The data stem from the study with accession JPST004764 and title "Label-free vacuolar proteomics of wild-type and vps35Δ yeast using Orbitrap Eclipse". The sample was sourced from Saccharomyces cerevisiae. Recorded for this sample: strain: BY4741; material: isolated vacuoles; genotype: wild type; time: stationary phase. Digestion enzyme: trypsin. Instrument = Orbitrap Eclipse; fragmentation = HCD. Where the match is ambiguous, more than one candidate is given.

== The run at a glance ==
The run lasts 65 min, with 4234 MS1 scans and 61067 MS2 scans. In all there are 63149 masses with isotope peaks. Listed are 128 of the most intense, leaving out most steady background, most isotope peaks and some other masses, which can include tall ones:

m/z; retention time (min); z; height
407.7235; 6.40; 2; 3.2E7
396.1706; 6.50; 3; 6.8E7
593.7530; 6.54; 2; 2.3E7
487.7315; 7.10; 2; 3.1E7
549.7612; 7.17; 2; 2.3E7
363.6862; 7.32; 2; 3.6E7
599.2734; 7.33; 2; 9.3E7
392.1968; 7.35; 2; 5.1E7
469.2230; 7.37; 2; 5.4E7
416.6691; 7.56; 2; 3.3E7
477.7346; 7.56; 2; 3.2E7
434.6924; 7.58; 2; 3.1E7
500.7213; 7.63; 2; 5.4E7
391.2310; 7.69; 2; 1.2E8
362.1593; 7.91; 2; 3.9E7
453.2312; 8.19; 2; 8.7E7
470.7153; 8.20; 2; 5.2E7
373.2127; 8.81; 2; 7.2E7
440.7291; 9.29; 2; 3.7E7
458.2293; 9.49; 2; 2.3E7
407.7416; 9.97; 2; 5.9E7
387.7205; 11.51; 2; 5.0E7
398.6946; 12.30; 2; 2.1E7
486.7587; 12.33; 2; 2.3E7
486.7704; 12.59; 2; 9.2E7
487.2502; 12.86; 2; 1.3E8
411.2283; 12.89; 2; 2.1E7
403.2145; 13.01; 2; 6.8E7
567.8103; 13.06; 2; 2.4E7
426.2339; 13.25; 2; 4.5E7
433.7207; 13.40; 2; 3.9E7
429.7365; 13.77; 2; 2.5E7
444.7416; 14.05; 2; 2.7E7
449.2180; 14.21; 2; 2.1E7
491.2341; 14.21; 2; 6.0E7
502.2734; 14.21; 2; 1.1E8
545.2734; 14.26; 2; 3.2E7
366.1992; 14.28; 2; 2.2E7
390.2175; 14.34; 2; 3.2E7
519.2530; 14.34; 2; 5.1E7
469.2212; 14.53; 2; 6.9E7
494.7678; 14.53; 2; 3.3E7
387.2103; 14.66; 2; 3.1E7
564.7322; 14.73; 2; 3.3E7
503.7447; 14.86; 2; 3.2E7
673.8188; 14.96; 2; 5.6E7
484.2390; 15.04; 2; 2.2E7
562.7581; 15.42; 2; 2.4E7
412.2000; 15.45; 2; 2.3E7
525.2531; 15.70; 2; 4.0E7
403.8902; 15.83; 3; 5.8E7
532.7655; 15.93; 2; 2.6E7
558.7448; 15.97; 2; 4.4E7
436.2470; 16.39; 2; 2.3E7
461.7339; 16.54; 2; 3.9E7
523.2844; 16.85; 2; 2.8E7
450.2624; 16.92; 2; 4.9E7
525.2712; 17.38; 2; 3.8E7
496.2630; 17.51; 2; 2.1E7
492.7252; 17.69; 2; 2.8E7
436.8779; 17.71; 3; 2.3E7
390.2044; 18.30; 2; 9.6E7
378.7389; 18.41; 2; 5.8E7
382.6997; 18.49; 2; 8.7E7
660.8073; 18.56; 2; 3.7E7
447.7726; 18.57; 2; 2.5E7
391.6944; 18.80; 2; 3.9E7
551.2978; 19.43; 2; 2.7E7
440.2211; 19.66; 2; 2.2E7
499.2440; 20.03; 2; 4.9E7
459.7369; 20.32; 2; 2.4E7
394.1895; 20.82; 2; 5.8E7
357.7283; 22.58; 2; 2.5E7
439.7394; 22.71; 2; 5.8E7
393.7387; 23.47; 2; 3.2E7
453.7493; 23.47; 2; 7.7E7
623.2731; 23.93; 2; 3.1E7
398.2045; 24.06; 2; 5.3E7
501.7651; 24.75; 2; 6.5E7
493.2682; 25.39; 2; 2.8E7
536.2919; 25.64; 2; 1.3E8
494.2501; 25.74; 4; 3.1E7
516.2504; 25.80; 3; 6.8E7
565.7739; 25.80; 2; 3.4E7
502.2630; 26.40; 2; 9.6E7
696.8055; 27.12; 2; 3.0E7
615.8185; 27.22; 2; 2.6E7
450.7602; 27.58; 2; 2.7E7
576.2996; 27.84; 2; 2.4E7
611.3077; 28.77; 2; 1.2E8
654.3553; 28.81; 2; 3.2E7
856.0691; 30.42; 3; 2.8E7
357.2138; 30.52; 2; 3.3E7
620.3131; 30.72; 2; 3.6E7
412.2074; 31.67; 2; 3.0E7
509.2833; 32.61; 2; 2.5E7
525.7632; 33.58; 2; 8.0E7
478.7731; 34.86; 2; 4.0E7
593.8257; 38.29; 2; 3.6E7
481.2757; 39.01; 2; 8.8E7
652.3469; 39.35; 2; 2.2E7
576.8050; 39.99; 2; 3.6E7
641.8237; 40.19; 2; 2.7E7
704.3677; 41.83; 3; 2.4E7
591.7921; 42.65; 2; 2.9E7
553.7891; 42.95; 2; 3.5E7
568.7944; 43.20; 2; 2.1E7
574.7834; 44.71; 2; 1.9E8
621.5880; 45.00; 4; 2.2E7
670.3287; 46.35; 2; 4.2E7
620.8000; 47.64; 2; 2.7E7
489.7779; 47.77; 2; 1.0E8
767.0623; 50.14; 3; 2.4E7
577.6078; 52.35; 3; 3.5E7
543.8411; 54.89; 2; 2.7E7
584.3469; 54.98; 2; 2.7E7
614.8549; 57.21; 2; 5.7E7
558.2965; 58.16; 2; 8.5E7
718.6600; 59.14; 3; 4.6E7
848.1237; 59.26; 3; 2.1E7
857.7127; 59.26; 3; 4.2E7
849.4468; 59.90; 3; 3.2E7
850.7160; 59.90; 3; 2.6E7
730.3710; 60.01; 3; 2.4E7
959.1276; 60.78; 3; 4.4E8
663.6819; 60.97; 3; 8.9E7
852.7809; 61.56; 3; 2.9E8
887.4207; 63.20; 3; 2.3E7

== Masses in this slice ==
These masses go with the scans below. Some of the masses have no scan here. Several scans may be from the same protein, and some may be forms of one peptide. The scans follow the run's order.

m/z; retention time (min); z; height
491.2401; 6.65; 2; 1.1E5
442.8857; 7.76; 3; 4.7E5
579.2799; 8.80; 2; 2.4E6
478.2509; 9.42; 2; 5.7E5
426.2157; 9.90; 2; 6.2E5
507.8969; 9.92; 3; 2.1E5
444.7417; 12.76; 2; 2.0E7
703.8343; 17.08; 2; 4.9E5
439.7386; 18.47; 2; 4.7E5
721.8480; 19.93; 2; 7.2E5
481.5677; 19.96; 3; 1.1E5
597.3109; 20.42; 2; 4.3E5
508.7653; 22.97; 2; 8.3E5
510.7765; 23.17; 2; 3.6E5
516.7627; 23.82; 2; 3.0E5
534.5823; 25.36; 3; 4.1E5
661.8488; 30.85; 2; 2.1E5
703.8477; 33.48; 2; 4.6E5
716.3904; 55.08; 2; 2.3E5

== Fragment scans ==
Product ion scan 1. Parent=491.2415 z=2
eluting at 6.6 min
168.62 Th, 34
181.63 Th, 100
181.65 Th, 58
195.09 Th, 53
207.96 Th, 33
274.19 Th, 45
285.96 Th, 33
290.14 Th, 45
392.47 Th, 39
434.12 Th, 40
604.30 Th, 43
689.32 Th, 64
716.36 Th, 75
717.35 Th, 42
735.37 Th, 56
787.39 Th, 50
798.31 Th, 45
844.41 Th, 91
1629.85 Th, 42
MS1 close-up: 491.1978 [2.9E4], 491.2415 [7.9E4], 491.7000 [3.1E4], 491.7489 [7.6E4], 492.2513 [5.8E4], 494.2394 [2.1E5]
ID: HGAPTDEVR
Confidence: secure
Also possible: none
Protein: Superoxide dismutase [Cu-Zn] (SOD1, P00445)
Matched peaks: [(195.09, "b2"), (274.19, "y2"), (716.36, "y6"), (787.39, "y7"), (844.41, "y8")]

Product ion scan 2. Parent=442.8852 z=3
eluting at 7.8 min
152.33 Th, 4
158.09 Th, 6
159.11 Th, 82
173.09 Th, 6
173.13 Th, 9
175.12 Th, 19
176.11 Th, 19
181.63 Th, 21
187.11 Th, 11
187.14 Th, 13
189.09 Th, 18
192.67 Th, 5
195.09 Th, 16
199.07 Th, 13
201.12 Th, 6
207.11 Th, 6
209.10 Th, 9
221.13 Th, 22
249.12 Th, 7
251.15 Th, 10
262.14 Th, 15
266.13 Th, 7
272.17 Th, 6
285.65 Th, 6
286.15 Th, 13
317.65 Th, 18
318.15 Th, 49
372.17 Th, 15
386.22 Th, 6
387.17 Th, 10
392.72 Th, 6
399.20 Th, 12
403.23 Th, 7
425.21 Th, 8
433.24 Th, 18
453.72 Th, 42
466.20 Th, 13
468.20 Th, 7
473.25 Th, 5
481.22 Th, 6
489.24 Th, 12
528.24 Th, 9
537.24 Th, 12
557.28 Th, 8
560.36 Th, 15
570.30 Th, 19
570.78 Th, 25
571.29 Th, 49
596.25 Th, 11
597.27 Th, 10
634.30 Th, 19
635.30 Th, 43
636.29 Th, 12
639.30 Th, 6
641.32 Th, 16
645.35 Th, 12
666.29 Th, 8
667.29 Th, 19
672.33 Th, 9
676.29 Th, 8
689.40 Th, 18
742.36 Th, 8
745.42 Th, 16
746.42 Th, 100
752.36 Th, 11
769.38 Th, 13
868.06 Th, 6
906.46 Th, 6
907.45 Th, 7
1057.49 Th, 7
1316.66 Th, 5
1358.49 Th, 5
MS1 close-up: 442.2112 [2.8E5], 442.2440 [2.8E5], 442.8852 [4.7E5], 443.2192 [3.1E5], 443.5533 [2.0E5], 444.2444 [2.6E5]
ID: SVYAHQIEHDK
Confidence: secure
Also possible: none
Protein: Phospholipid-transporting ATPase NEO1 (NEO1, P40527)
Matched peaks: [(159.11, "a2"), (187.11, "b2"), (262.14, "y2"), (372.17, "internal YAH"), (399.20, "y3"), (453.72, "y7++"), (489.24, "y8++"), (528.24, "y4"), (570.78, "y9++"), (641.32, "y5"), (752.36, "y6-NH3"), (769.38, "y6")]

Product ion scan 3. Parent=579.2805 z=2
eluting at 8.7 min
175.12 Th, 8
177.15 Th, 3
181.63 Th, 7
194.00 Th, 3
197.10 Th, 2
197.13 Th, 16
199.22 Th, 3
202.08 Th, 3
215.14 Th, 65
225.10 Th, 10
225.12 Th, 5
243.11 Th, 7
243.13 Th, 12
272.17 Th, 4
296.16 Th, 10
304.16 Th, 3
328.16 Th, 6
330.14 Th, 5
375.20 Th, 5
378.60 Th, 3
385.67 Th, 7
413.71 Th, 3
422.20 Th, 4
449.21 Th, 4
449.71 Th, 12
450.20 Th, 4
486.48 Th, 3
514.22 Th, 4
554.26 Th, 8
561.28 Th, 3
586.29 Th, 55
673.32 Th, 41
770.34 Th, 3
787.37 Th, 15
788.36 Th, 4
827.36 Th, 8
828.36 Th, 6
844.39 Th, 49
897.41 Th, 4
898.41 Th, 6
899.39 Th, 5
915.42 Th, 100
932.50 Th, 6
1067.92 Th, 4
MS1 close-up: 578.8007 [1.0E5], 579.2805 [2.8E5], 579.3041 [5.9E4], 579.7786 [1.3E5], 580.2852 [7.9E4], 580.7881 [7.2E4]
ID: EIAGNSPNAER
Confidence: secure
Also possible: none
Protein: Superoxide dismutase [Cu-Zn] (SOD1, P00445)
Matched peaks: [(175.12, "y1"), (202.08, "internal NS"), (215.14, "a2"), (225.12, "b2-H2O"), (243.11, "internal AGN"), (243.13, "b2"), (296.16, "b3-H2O"), (304.16, "y2"), (328.16, "y6-H2O++"), (330.14, "internal AGNS"), (375.20, "y3"), (385.67, "y7-NH3++"), (449.21, "y9-H2O++"), (449.71, "y9-NH3++"), (554.26, "b6-H2O"), (586.29, "y5"), (673.32, "y6"), (770.34, "y7-NH3"), (787.37, "y7"), (827.36, "y8-NH3"), (844.39, "y8"), (897.41, "y9-H2O"), (915.42, "y9")]

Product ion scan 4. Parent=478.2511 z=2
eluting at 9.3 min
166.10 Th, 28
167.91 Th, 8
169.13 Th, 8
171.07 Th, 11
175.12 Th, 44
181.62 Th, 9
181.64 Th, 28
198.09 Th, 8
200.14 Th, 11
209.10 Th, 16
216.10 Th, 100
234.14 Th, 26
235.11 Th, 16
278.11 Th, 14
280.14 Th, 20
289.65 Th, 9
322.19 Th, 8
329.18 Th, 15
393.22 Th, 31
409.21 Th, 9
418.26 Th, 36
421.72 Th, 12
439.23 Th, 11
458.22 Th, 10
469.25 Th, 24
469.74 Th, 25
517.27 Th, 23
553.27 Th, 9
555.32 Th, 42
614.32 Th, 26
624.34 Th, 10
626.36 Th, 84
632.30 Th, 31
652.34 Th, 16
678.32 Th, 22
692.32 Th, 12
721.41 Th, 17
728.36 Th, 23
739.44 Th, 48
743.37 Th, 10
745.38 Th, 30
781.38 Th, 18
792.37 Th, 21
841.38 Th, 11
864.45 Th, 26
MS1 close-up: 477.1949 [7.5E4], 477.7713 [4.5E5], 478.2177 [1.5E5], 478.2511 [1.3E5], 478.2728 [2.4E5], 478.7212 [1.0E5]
ID: none found
Part of the spectrum fits: TNIAHAISK, charge 2, m/z 477.77; its peaks: b2 216.10, y2 234.14, b3 329.18, y4 418.26, y5 555.32, y6 626.36, y7 739.44

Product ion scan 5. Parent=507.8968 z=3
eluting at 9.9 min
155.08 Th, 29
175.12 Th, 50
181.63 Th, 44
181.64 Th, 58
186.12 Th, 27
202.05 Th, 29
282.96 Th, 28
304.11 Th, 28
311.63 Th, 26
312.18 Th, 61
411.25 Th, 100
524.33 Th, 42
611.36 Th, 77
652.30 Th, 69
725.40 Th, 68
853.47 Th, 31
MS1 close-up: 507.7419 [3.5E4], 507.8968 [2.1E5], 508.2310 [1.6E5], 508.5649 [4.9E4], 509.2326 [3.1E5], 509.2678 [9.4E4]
ID: AM(+15.99)STDM(+15.99)QNSIVHR
Confidence: secure
Also possible: none
Protein: Protein transport protein TIP20 (TIP20, P33891)
Matched peaks: [(155.08, "b2-CH4SO"), (175.12, "y1"), (304.11, "internal STD"), (312.18, "y2"), (411.25, "y3"), (524.33, "y4"), (611.36, "y5"), (652.30, "y11++"), (725.40, "y6"), (853.47, "y7")]

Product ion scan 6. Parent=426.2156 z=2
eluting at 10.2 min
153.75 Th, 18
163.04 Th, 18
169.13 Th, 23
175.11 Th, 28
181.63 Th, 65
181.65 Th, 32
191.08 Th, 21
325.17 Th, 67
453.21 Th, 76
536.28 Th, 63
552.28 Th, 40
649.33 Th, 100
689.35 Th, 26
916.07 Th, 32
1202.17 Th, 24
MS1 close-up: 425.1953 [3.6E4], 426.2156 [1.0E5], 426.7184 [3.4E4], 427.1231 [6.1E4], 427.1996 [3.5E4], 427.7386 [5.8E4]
ID: TTPVYDR
Confidence: secure
Also possible: none
Protein: Phospholipid-transporting ATPase NEO1 (NEO1, P40527)
Matched peaks: [(175.11, "a2"), (325.17, "y5++"), (453.21, "y3"), (552.28, "y4"), (649.33, "y5")]

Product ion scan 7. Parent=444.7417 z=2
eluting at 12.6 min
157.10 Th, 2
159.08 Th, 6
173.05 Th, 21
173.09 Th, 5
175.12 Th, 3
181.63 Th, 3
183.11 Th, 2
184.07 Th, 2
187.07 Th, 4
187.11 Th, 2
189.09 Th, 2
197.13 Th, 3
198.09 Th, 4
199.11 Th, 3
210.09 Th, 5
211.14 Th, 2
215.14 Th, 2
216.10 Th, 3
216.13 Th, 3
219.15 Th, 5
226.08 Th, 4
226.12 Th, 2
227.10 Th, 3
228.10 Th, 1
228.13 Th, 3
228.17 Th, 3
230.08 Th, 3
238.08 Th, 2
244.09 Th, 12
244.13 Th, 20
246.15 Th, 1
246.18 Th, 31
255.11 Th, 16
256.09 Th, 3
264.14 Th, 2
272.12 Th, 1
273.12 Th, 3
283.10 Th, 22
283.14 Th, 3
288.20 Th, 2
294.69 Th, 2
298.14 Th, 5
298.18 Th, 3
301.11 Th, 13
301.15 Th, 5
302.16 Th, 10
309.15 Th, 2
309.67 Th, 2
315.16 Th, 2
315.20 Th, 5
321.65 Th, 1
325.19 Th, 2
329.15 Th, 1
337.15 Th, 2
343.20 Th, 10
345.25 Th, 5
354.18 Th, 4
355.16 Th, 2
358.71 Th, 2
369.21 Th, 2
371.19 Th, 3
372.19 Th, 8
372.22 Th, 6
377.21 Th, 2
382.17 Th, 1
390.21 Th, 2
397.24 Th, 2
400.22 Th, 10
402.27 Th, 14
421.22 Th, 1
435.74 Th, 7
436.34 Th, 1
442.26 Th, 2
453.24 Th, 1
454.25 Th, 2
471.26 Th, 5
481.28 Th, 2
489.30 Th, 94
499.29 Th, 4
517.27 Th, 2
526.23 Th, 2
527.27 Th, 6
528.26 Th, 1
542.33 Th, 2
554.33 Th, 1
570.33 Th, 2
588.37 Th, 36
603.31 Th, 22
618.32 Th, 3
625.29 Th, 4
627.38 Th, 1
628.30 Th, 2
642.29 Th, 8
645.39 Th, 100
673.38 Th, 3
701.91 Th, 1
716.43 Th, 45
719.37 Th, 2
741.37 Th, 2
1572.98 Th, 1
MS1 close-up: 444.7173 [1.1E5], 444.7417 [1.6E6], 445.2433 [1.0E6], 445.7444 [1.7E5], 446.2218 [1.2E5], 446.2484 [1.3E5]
ID: GDAGVSGVVK
Confidence: secure
Also possible: none
Protein: Superoxide dismutase [Cu-Zn] (SOD1, P00445)
Matched peaks: [(157.10, "internal GV"), (159.08, "internal DA-CO"), (173.05, "b2"), (187.07, "internal DA"), (187.11, "internal VS"), (216.10, "a3"), (226.08, "b3-H2O"), (226.12, "internal GVS-H2O"), (228.13, "internal AGV"), (228.17, "y2-H2O"), (244.09, "b3"), (244.13, "internal GVS"), (246.18, "y2"), (273.12, "a4"), (283.10, "b4-H2O"), (294.69, "y6++"), (301.11, "b4"), (301.15, "internal GVSG"), (315.16, "internal AGVS"), (343.20, "internal VSGV"), (345.25, "y3"), (358.71, "y8++"), (402.27, "y4"), (435.74, "p-H2O++"), (489.30, "y5"), (526.23, "b7-H2O"), (588.37, "y6"), (625.29, "b8-H2O"), (627.38, "y7-H2O"), (645.39, "y7"), (716.43, "y8")]

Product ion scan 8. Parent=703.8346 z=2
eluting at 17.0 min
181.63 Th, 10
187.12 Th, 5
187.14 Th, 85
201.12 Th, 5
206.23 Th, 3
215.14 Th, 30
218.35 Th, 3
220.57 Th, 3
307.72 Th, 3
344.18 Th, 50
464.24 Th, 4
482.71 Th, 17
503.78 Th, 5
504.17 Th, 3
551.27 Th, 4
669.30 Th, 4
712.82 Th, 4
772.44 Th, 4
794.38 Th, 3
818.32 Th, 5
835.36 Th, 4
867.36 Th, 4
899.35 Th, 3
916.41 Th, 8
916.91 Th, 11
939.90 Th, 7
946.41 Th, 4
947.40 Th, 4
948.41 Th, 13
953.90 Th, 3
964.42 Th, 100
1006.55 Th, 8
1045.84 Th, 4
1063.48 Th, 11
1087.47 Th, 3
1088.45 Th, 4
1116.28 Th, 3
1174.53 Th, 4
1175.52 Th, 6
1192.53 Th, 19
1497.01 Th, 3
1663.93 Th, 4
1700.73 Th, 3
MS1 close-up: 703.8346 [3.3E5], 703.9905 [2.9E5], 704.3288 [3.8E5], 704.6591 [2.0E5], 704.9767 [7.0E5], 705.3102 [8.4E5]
ID: TIEVPSNDSSTEK
Confidence: secure
Also possible: none
Protein: GTP-binding protein YPT10 (YPT10, P38146)
Matched peaks: [(187.14, "a2"), (215.14, "b2"), (344.18, "b3"), (464.24, "y4"), (482.71, "y9++"), (551.27, "y5"), (867.36, "y8"), (946.41, "y9-H2O"), (947.40, "y9-NH3"), (964.42, "y9"), (1063.48, "y10"), (1174.53, "y11-H2O"), (1192.53, "y11")]

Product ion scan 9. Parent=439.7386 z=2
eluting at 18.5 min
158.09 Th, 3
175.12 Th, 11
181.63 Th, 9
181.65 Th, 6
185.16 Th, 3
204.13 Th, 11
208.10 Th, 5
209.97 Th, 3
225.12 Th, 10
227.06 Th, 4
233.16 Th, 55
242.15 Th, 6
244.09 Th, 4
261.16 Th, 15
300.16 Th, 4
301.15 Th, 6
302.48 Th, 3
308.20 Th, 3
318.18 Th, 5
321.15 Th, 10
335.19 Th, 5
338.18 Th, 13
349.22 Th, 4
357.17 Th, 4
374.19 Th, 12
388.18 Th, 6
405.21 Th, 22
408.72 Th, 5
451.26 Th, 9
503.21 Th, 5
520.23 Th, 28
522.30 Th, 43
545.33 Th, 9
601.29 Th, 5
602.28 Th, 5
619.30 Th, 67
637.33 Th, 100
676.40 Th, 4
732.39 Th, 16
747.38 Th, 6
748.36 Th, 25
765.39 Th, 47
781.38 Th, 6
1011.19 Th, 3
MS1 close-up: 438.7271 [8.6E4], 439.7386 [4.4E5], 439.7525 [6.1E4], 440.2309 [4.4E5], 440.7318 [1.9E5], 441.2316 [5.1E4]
ID: IQDALYR
Confidence: secure
Also possible: none
Protein: Protein transport protein TIP20 (TIP20, P33891)
Matched peaks: [(158.09, "y1-NH3"), (175.12, "y1"), (225.12, "b2-NH3"), (242.15, "b2"), (244.09, "internal QD"), (300.16, "internal DAL"), (321.15, "y2-NH3"), (338.18, "y2"), (357.17, "b3"), (374.19, "y6-H2O++"), (451.26, "y3"), (522.30, "y4"), (637.33, "y5"), (747.38, "y6-H2O"), (748.36, "y6-NH3"), (765.39, "y6")]

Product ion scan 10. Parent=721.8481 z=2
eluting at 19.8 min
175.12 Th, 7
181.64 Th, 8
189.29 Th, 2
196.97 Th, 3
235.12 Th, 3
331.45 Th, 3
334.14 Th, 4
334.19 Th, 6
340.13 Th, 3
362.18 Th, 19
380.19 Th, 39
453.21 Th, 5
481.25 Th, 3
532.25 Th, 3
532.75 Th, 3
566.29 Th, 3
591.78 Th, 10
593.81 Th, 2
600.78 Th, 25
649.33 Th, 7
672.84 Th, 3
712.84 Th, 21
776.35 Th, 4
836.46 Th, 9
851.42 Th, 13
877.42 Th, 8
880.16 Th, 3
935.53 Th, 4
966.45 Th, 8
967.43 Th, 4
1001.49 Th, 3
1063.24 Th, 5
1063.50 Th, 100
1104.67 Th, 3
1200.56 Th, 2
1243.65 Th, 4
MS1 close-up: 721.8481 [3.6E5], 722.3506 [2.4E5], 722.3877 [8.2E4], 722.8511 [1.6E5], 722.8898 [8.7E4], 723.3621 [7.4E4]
ID: EIHPDTTPVYDR
Confidence: secure
Also possible: none
Protein: Phospholipid-transporting ATPase NEO1 (NEO1, P40527)
Matched peaks: [(175.12, "y1"), (235.12, "internal HP"), (362.18, "b3-H2O"), (380.19, "b3"), (453.21, "y3"), (532.25, "y9++"), (591.78, "y10-H2O++"), (600.78, "y10++"), (649.33, "y5"), (712.84, "p-H2O++"), (776.35, "b7-H2O"), (851.42, "y7"), (966.45, "y8"), (1063.50, "y9"), (1200.56, "y10")]

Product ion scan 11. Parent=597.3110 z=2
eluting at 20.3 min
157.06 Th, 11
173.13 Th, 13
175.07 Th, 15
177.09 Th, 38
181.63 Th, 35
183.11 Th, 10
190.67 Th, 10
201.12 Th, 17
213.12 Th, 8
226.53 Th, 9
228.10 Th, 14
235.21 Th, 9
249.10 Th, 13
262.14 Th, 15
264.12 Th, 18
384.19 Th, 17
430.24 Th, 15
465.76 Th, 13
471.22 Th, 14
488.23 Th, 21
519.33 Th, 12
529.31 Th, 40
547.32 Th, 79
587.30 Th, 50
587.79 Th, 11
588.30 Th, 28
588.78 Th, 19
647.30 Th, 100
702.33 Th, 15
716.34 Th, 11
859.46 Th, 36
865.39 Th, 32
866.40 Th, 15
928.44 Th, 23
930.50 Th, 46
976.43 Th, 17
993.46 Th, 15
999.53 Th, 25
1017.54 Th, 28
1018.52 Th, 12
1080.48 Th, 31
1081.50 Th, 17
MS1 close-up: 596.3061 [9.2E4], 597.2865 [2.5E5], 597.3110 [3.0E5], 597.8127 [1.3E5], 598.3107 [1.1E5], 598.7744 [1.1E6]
ID: KFATVPTGGASSA
Confidence: favoured
Also possible: none
Protein: Large ribosomal subunit protein P2B (RPP2B, P02400), if the peptide is right
Matched peaks: [(157.06, "internal SS-H2O"), (173.13, "internal TV-CO"), (175.07, "internal SS"), (177.09, "y2"), (183.11, "internal TV-H2O"), (201.12, "internal TV"), (264.12, "y3"), (384.19, "internal PTGGA"), (430.24, "b9++"), (465.76, "b10++"), (471.22, "internal PTGGAS"), (519.33, "a5"), (529.31, "b5-H2O"), (547.32, "b5"), (588.30, "p-H2O++"), (647.30, "y8"), (859.46, "b9"), (930.50, "b10"), (999.53, "b11-H2O"), (1017.54, "b11")]

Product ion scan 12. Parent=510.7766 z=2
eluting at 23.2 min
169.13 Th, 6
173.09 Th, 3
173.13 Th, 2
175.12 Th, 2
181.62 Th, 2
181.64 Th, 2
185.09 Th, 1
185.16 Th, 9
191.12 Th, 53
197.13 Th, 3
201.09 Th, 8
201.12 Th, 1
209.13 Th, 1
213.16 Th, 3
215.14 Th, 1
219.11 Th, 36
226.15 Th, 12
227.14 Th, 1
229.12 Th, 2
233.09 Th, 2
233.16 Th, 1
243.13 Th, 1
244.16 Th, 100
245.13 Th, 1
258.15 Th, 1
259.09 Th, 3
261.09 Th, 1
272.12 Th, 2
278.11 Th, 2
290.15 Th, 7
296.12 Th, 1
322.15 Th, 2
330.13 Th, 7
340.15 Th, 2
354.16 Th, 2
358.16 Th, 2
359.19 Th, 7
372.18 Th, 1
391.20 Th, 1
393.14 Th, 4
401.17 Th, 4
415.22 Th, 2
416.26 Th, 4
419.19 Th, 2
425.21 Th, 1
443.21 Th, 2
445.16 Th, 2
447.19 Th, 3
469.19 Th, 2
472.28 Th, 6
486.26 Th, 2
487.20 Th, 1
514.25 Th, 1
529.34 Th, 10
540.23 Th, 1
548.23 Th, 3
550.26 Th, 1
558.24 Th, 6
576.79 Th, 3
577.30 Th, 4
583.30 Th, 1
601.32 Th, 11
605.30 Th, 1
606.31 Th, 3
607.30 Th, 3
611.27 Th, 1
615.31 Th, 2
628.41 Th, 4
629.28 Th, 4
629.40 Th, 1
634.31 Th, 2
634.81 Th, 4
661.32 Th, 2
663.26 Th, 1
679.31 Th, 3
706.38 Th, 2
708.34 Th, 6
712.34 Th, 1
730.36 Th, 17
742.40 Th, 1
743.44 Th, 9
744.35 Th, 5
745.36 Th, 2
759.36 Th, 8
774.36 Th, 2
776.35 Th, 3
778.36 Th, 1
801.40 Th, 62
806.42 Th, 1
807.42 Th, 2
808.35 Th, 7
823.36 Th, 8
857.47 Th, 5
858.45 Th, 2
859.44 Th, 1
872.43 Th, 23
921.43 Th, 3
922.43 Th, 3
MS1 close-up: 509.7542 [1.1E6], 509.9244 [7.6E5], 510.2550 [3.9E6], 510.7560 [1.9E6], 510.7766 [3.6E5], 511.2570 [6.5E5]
ID: YNDVIIQR
Confidence: probable
Also possible: none
Protein: Protein transport protein TIP20 (TIP20, P33891)
Matched peaks: [(175.12, "y1"), (261.09, "b2-NH3"), (278.11, "b2"), (393.14, "b3"), (416.26, "y3"), (529.34, "y4"), (628.41, "y5"), (743.44, "y6")]

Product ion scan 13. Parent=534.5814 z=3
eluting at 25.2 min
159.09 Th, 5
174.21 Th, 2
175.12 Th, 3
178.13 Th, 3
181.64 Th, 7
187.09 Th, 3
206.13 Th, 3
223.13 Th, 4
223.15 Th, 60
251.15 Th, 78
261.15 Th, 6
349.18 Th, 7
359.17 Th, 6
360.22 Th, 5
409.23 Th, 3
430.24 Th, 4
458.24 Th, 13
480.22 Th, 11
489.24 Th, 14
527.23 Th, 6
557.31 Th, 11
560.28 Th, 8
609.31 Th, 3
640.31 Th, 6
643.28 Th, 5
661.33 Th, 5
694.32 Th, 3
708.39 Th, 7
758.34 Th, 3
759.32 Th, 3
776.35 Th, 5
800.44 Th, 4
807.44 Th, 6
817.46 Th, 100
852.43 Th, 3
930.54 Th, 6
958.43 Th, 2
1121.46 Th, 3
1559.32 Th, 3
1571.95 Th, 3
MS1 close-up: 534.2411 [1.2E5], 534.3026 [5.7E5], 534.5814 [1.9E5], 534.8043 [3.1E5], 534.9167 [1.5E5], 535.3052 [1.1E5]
ID: IHM(+15.99)EIWDTAGQER
Confidence: secure
Also possible: none
Protein: GTP-binding protein YPT10 (YPT10, P38146)
Matched peaks: [(159.09, "imm W"), (175.12, "y1"), (223.15, "a2"), (251.15, "b2"), (489.24, "y4"), (527.23, "b4"), (560.28, "y5"), (640.31, "b5"), (661.33, "y6"), (758.34, "y7-H2O"), (759.32, "y7-NH3"), (776.35, "y7")]

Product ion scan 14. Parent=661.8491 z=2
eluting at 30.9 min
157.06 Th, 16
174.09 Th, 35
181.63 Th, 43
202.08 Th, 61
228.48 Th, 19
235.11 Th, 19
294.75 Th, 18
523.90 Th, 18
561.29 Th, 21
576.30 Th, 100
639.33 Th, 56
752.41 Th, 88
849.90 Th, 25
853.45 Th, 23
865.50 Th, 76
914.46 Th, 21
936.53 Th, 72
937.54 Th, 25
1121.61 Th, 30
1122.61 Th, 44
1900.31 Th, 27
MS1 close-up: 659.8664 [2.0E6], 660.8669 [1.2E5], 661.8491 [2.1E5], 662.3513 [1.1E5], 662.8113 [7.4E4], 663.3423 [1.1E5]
ID: NSGQAILYETVK
Confidence: probable
Also possible: none
Protein: AP-1 complex subunit gamma-1 (APL4, Q12028)
Matched peaks: [(174.09, "a2"), (202.08, "b2"), (639.33, "y5"), (752.41, "y6"), (865.50, "y7"), (936.53, "y8"), (1121.61, "y10")]

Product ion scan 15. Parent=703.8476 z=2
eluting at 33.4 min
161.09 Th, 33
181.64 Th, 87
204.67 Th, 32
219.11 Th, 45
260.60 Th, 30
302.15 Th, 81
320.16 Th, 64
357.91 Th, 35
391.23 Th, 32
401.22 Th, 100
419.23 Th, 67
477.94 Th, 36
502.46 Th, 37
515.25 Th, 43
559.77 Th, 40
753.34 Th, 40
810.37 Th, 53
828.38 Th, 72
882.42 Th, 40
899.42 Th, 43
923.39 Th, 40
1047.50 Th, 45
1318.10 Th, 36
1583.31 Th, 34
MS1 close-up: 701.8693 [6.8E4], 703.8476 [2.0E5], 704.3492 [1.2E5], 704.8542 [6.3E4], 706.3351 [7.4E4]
ID: FATVPTGGASSAAAGAA
Confidence: probable
Also possible: none
Protein: Large ribosomal subunit protein P2B (RPP2B, P02400)
Matched peaks: [(161.09, "y2"), (219.11, "b2"), (302.15, "b3-H2O"), (320.16, "b3"), (391.23, "a4"), (401.22, "b4-H2O"), (419.23, "b4"), (1047.50, "b12")]

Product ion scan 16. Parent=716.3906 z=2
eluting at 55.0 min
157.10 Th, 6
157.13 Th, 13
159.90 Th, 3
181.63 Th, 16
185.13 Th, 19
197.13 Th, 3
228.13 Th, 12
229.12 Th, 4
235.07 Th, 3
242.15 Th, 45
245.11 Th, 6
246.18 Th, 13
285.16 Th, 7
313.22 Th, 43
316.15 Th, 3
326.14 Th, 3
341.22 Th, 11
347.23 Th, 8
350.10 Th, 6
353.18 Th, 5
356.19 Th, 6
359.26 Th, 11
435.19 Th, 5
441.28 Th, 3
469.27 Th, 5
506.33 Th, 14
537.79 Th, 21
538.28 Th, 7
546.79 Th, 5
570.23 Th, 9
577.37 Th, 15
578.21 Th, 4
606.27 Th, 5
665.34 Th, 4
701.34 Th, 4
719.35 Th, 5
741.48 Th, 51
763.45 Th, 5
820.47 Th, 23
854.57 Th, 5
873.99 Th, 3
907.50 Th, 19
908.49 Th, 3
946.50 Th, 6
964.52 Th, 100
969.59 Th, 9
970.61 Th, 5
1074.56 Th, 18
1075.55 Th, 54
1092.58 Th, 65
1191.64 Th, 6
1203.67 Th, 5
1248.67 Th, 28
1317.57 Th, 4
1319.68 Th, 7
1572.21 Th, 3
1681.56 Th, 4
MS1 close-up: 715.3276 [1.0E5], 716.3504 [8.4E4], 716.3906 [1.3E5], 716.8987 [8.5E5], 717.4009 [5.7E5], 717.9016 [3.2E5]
ID: LDSM(+15.99)DIPLAISLK
Confidence: probable
Also possible: none
Protein: Protein transport protein TIP20 (TIP20, P33891)
Matched peaks: [(229.12, "b2"), (316.15, "b3"), (347.23, "y3"), (578.21, "b5"), (741.48, "y7"), (854.57, "y8"), (969.59, "y9"), (1203.67, "y11")]

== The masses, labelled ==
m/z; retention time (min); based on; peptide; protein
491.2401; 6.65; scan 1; HGAPTDEVR; SOD1
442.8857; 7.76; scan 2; SVYAHQIEHDK; NEO1
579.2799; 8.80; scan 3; EIAGNSPNAER; SOD1
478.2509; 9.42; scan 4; unknown; -
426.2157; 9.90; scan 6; TTPVYDR; NEO1
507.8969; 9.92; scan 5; AM(+15.99)STDM(+15.99)QNSIVHR; TIP20
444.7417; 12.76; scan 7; GDAGVSGVVK; SOD1
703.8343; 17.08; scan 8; TIEVPSNDSSTEK; YPT10
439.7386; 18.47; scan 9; IQDALYR; TIP20
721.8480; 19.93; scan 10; EIHPDTTPVYDR; NEO1
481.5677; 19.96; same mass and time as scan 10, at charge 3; EIHPDTTPVYDR; NEO1
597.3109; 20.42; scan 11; KFATVPTGGASSA (uncertain); RPP2B, if the peptide is right
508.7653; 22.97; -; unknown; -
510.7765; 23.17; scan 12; YNDVIIQR; TIP20
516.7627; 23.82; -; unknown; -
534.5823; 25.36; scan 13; IHM(+15.99)EIWDTAGQER; YPT10
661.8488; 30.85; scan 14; NSGQAILYETVK; APL4
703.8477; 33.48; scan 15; FATVPTGGASSAAAGAA; RPP2B
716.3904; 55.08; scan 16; LDSM(+15.99)DIPLAISLK; TIP20

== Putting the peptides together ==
- Scans 1, 3 and 7: 3 peptides of Superoxide dismutase [Cu-Zn] (SOD1, P00445). These scans cover residues 10-19, 34-44 and 72-80 of its 154 residues.
- Scans 2, 6 and 10: 3 peptides of Phospholipid-transporting ATPase NEO1 (NEO1, P40527). These scans cover residues 156-167 and 468-478 of its 1151 residues.
- Scans 5, 9, 12 and 16: 4 peptides of Protein transport protein TIP20 (TIP20, P33891). These scans cover residues 156-163, 509-521, 574-586 and 688-694 of its 701 residues.
- Scans 8 and 13: 2 peptides of GTP-binding protein YPT10 (YPT10, P38146). These scans cover residues 45-57 and 59-71 of its 199 residues.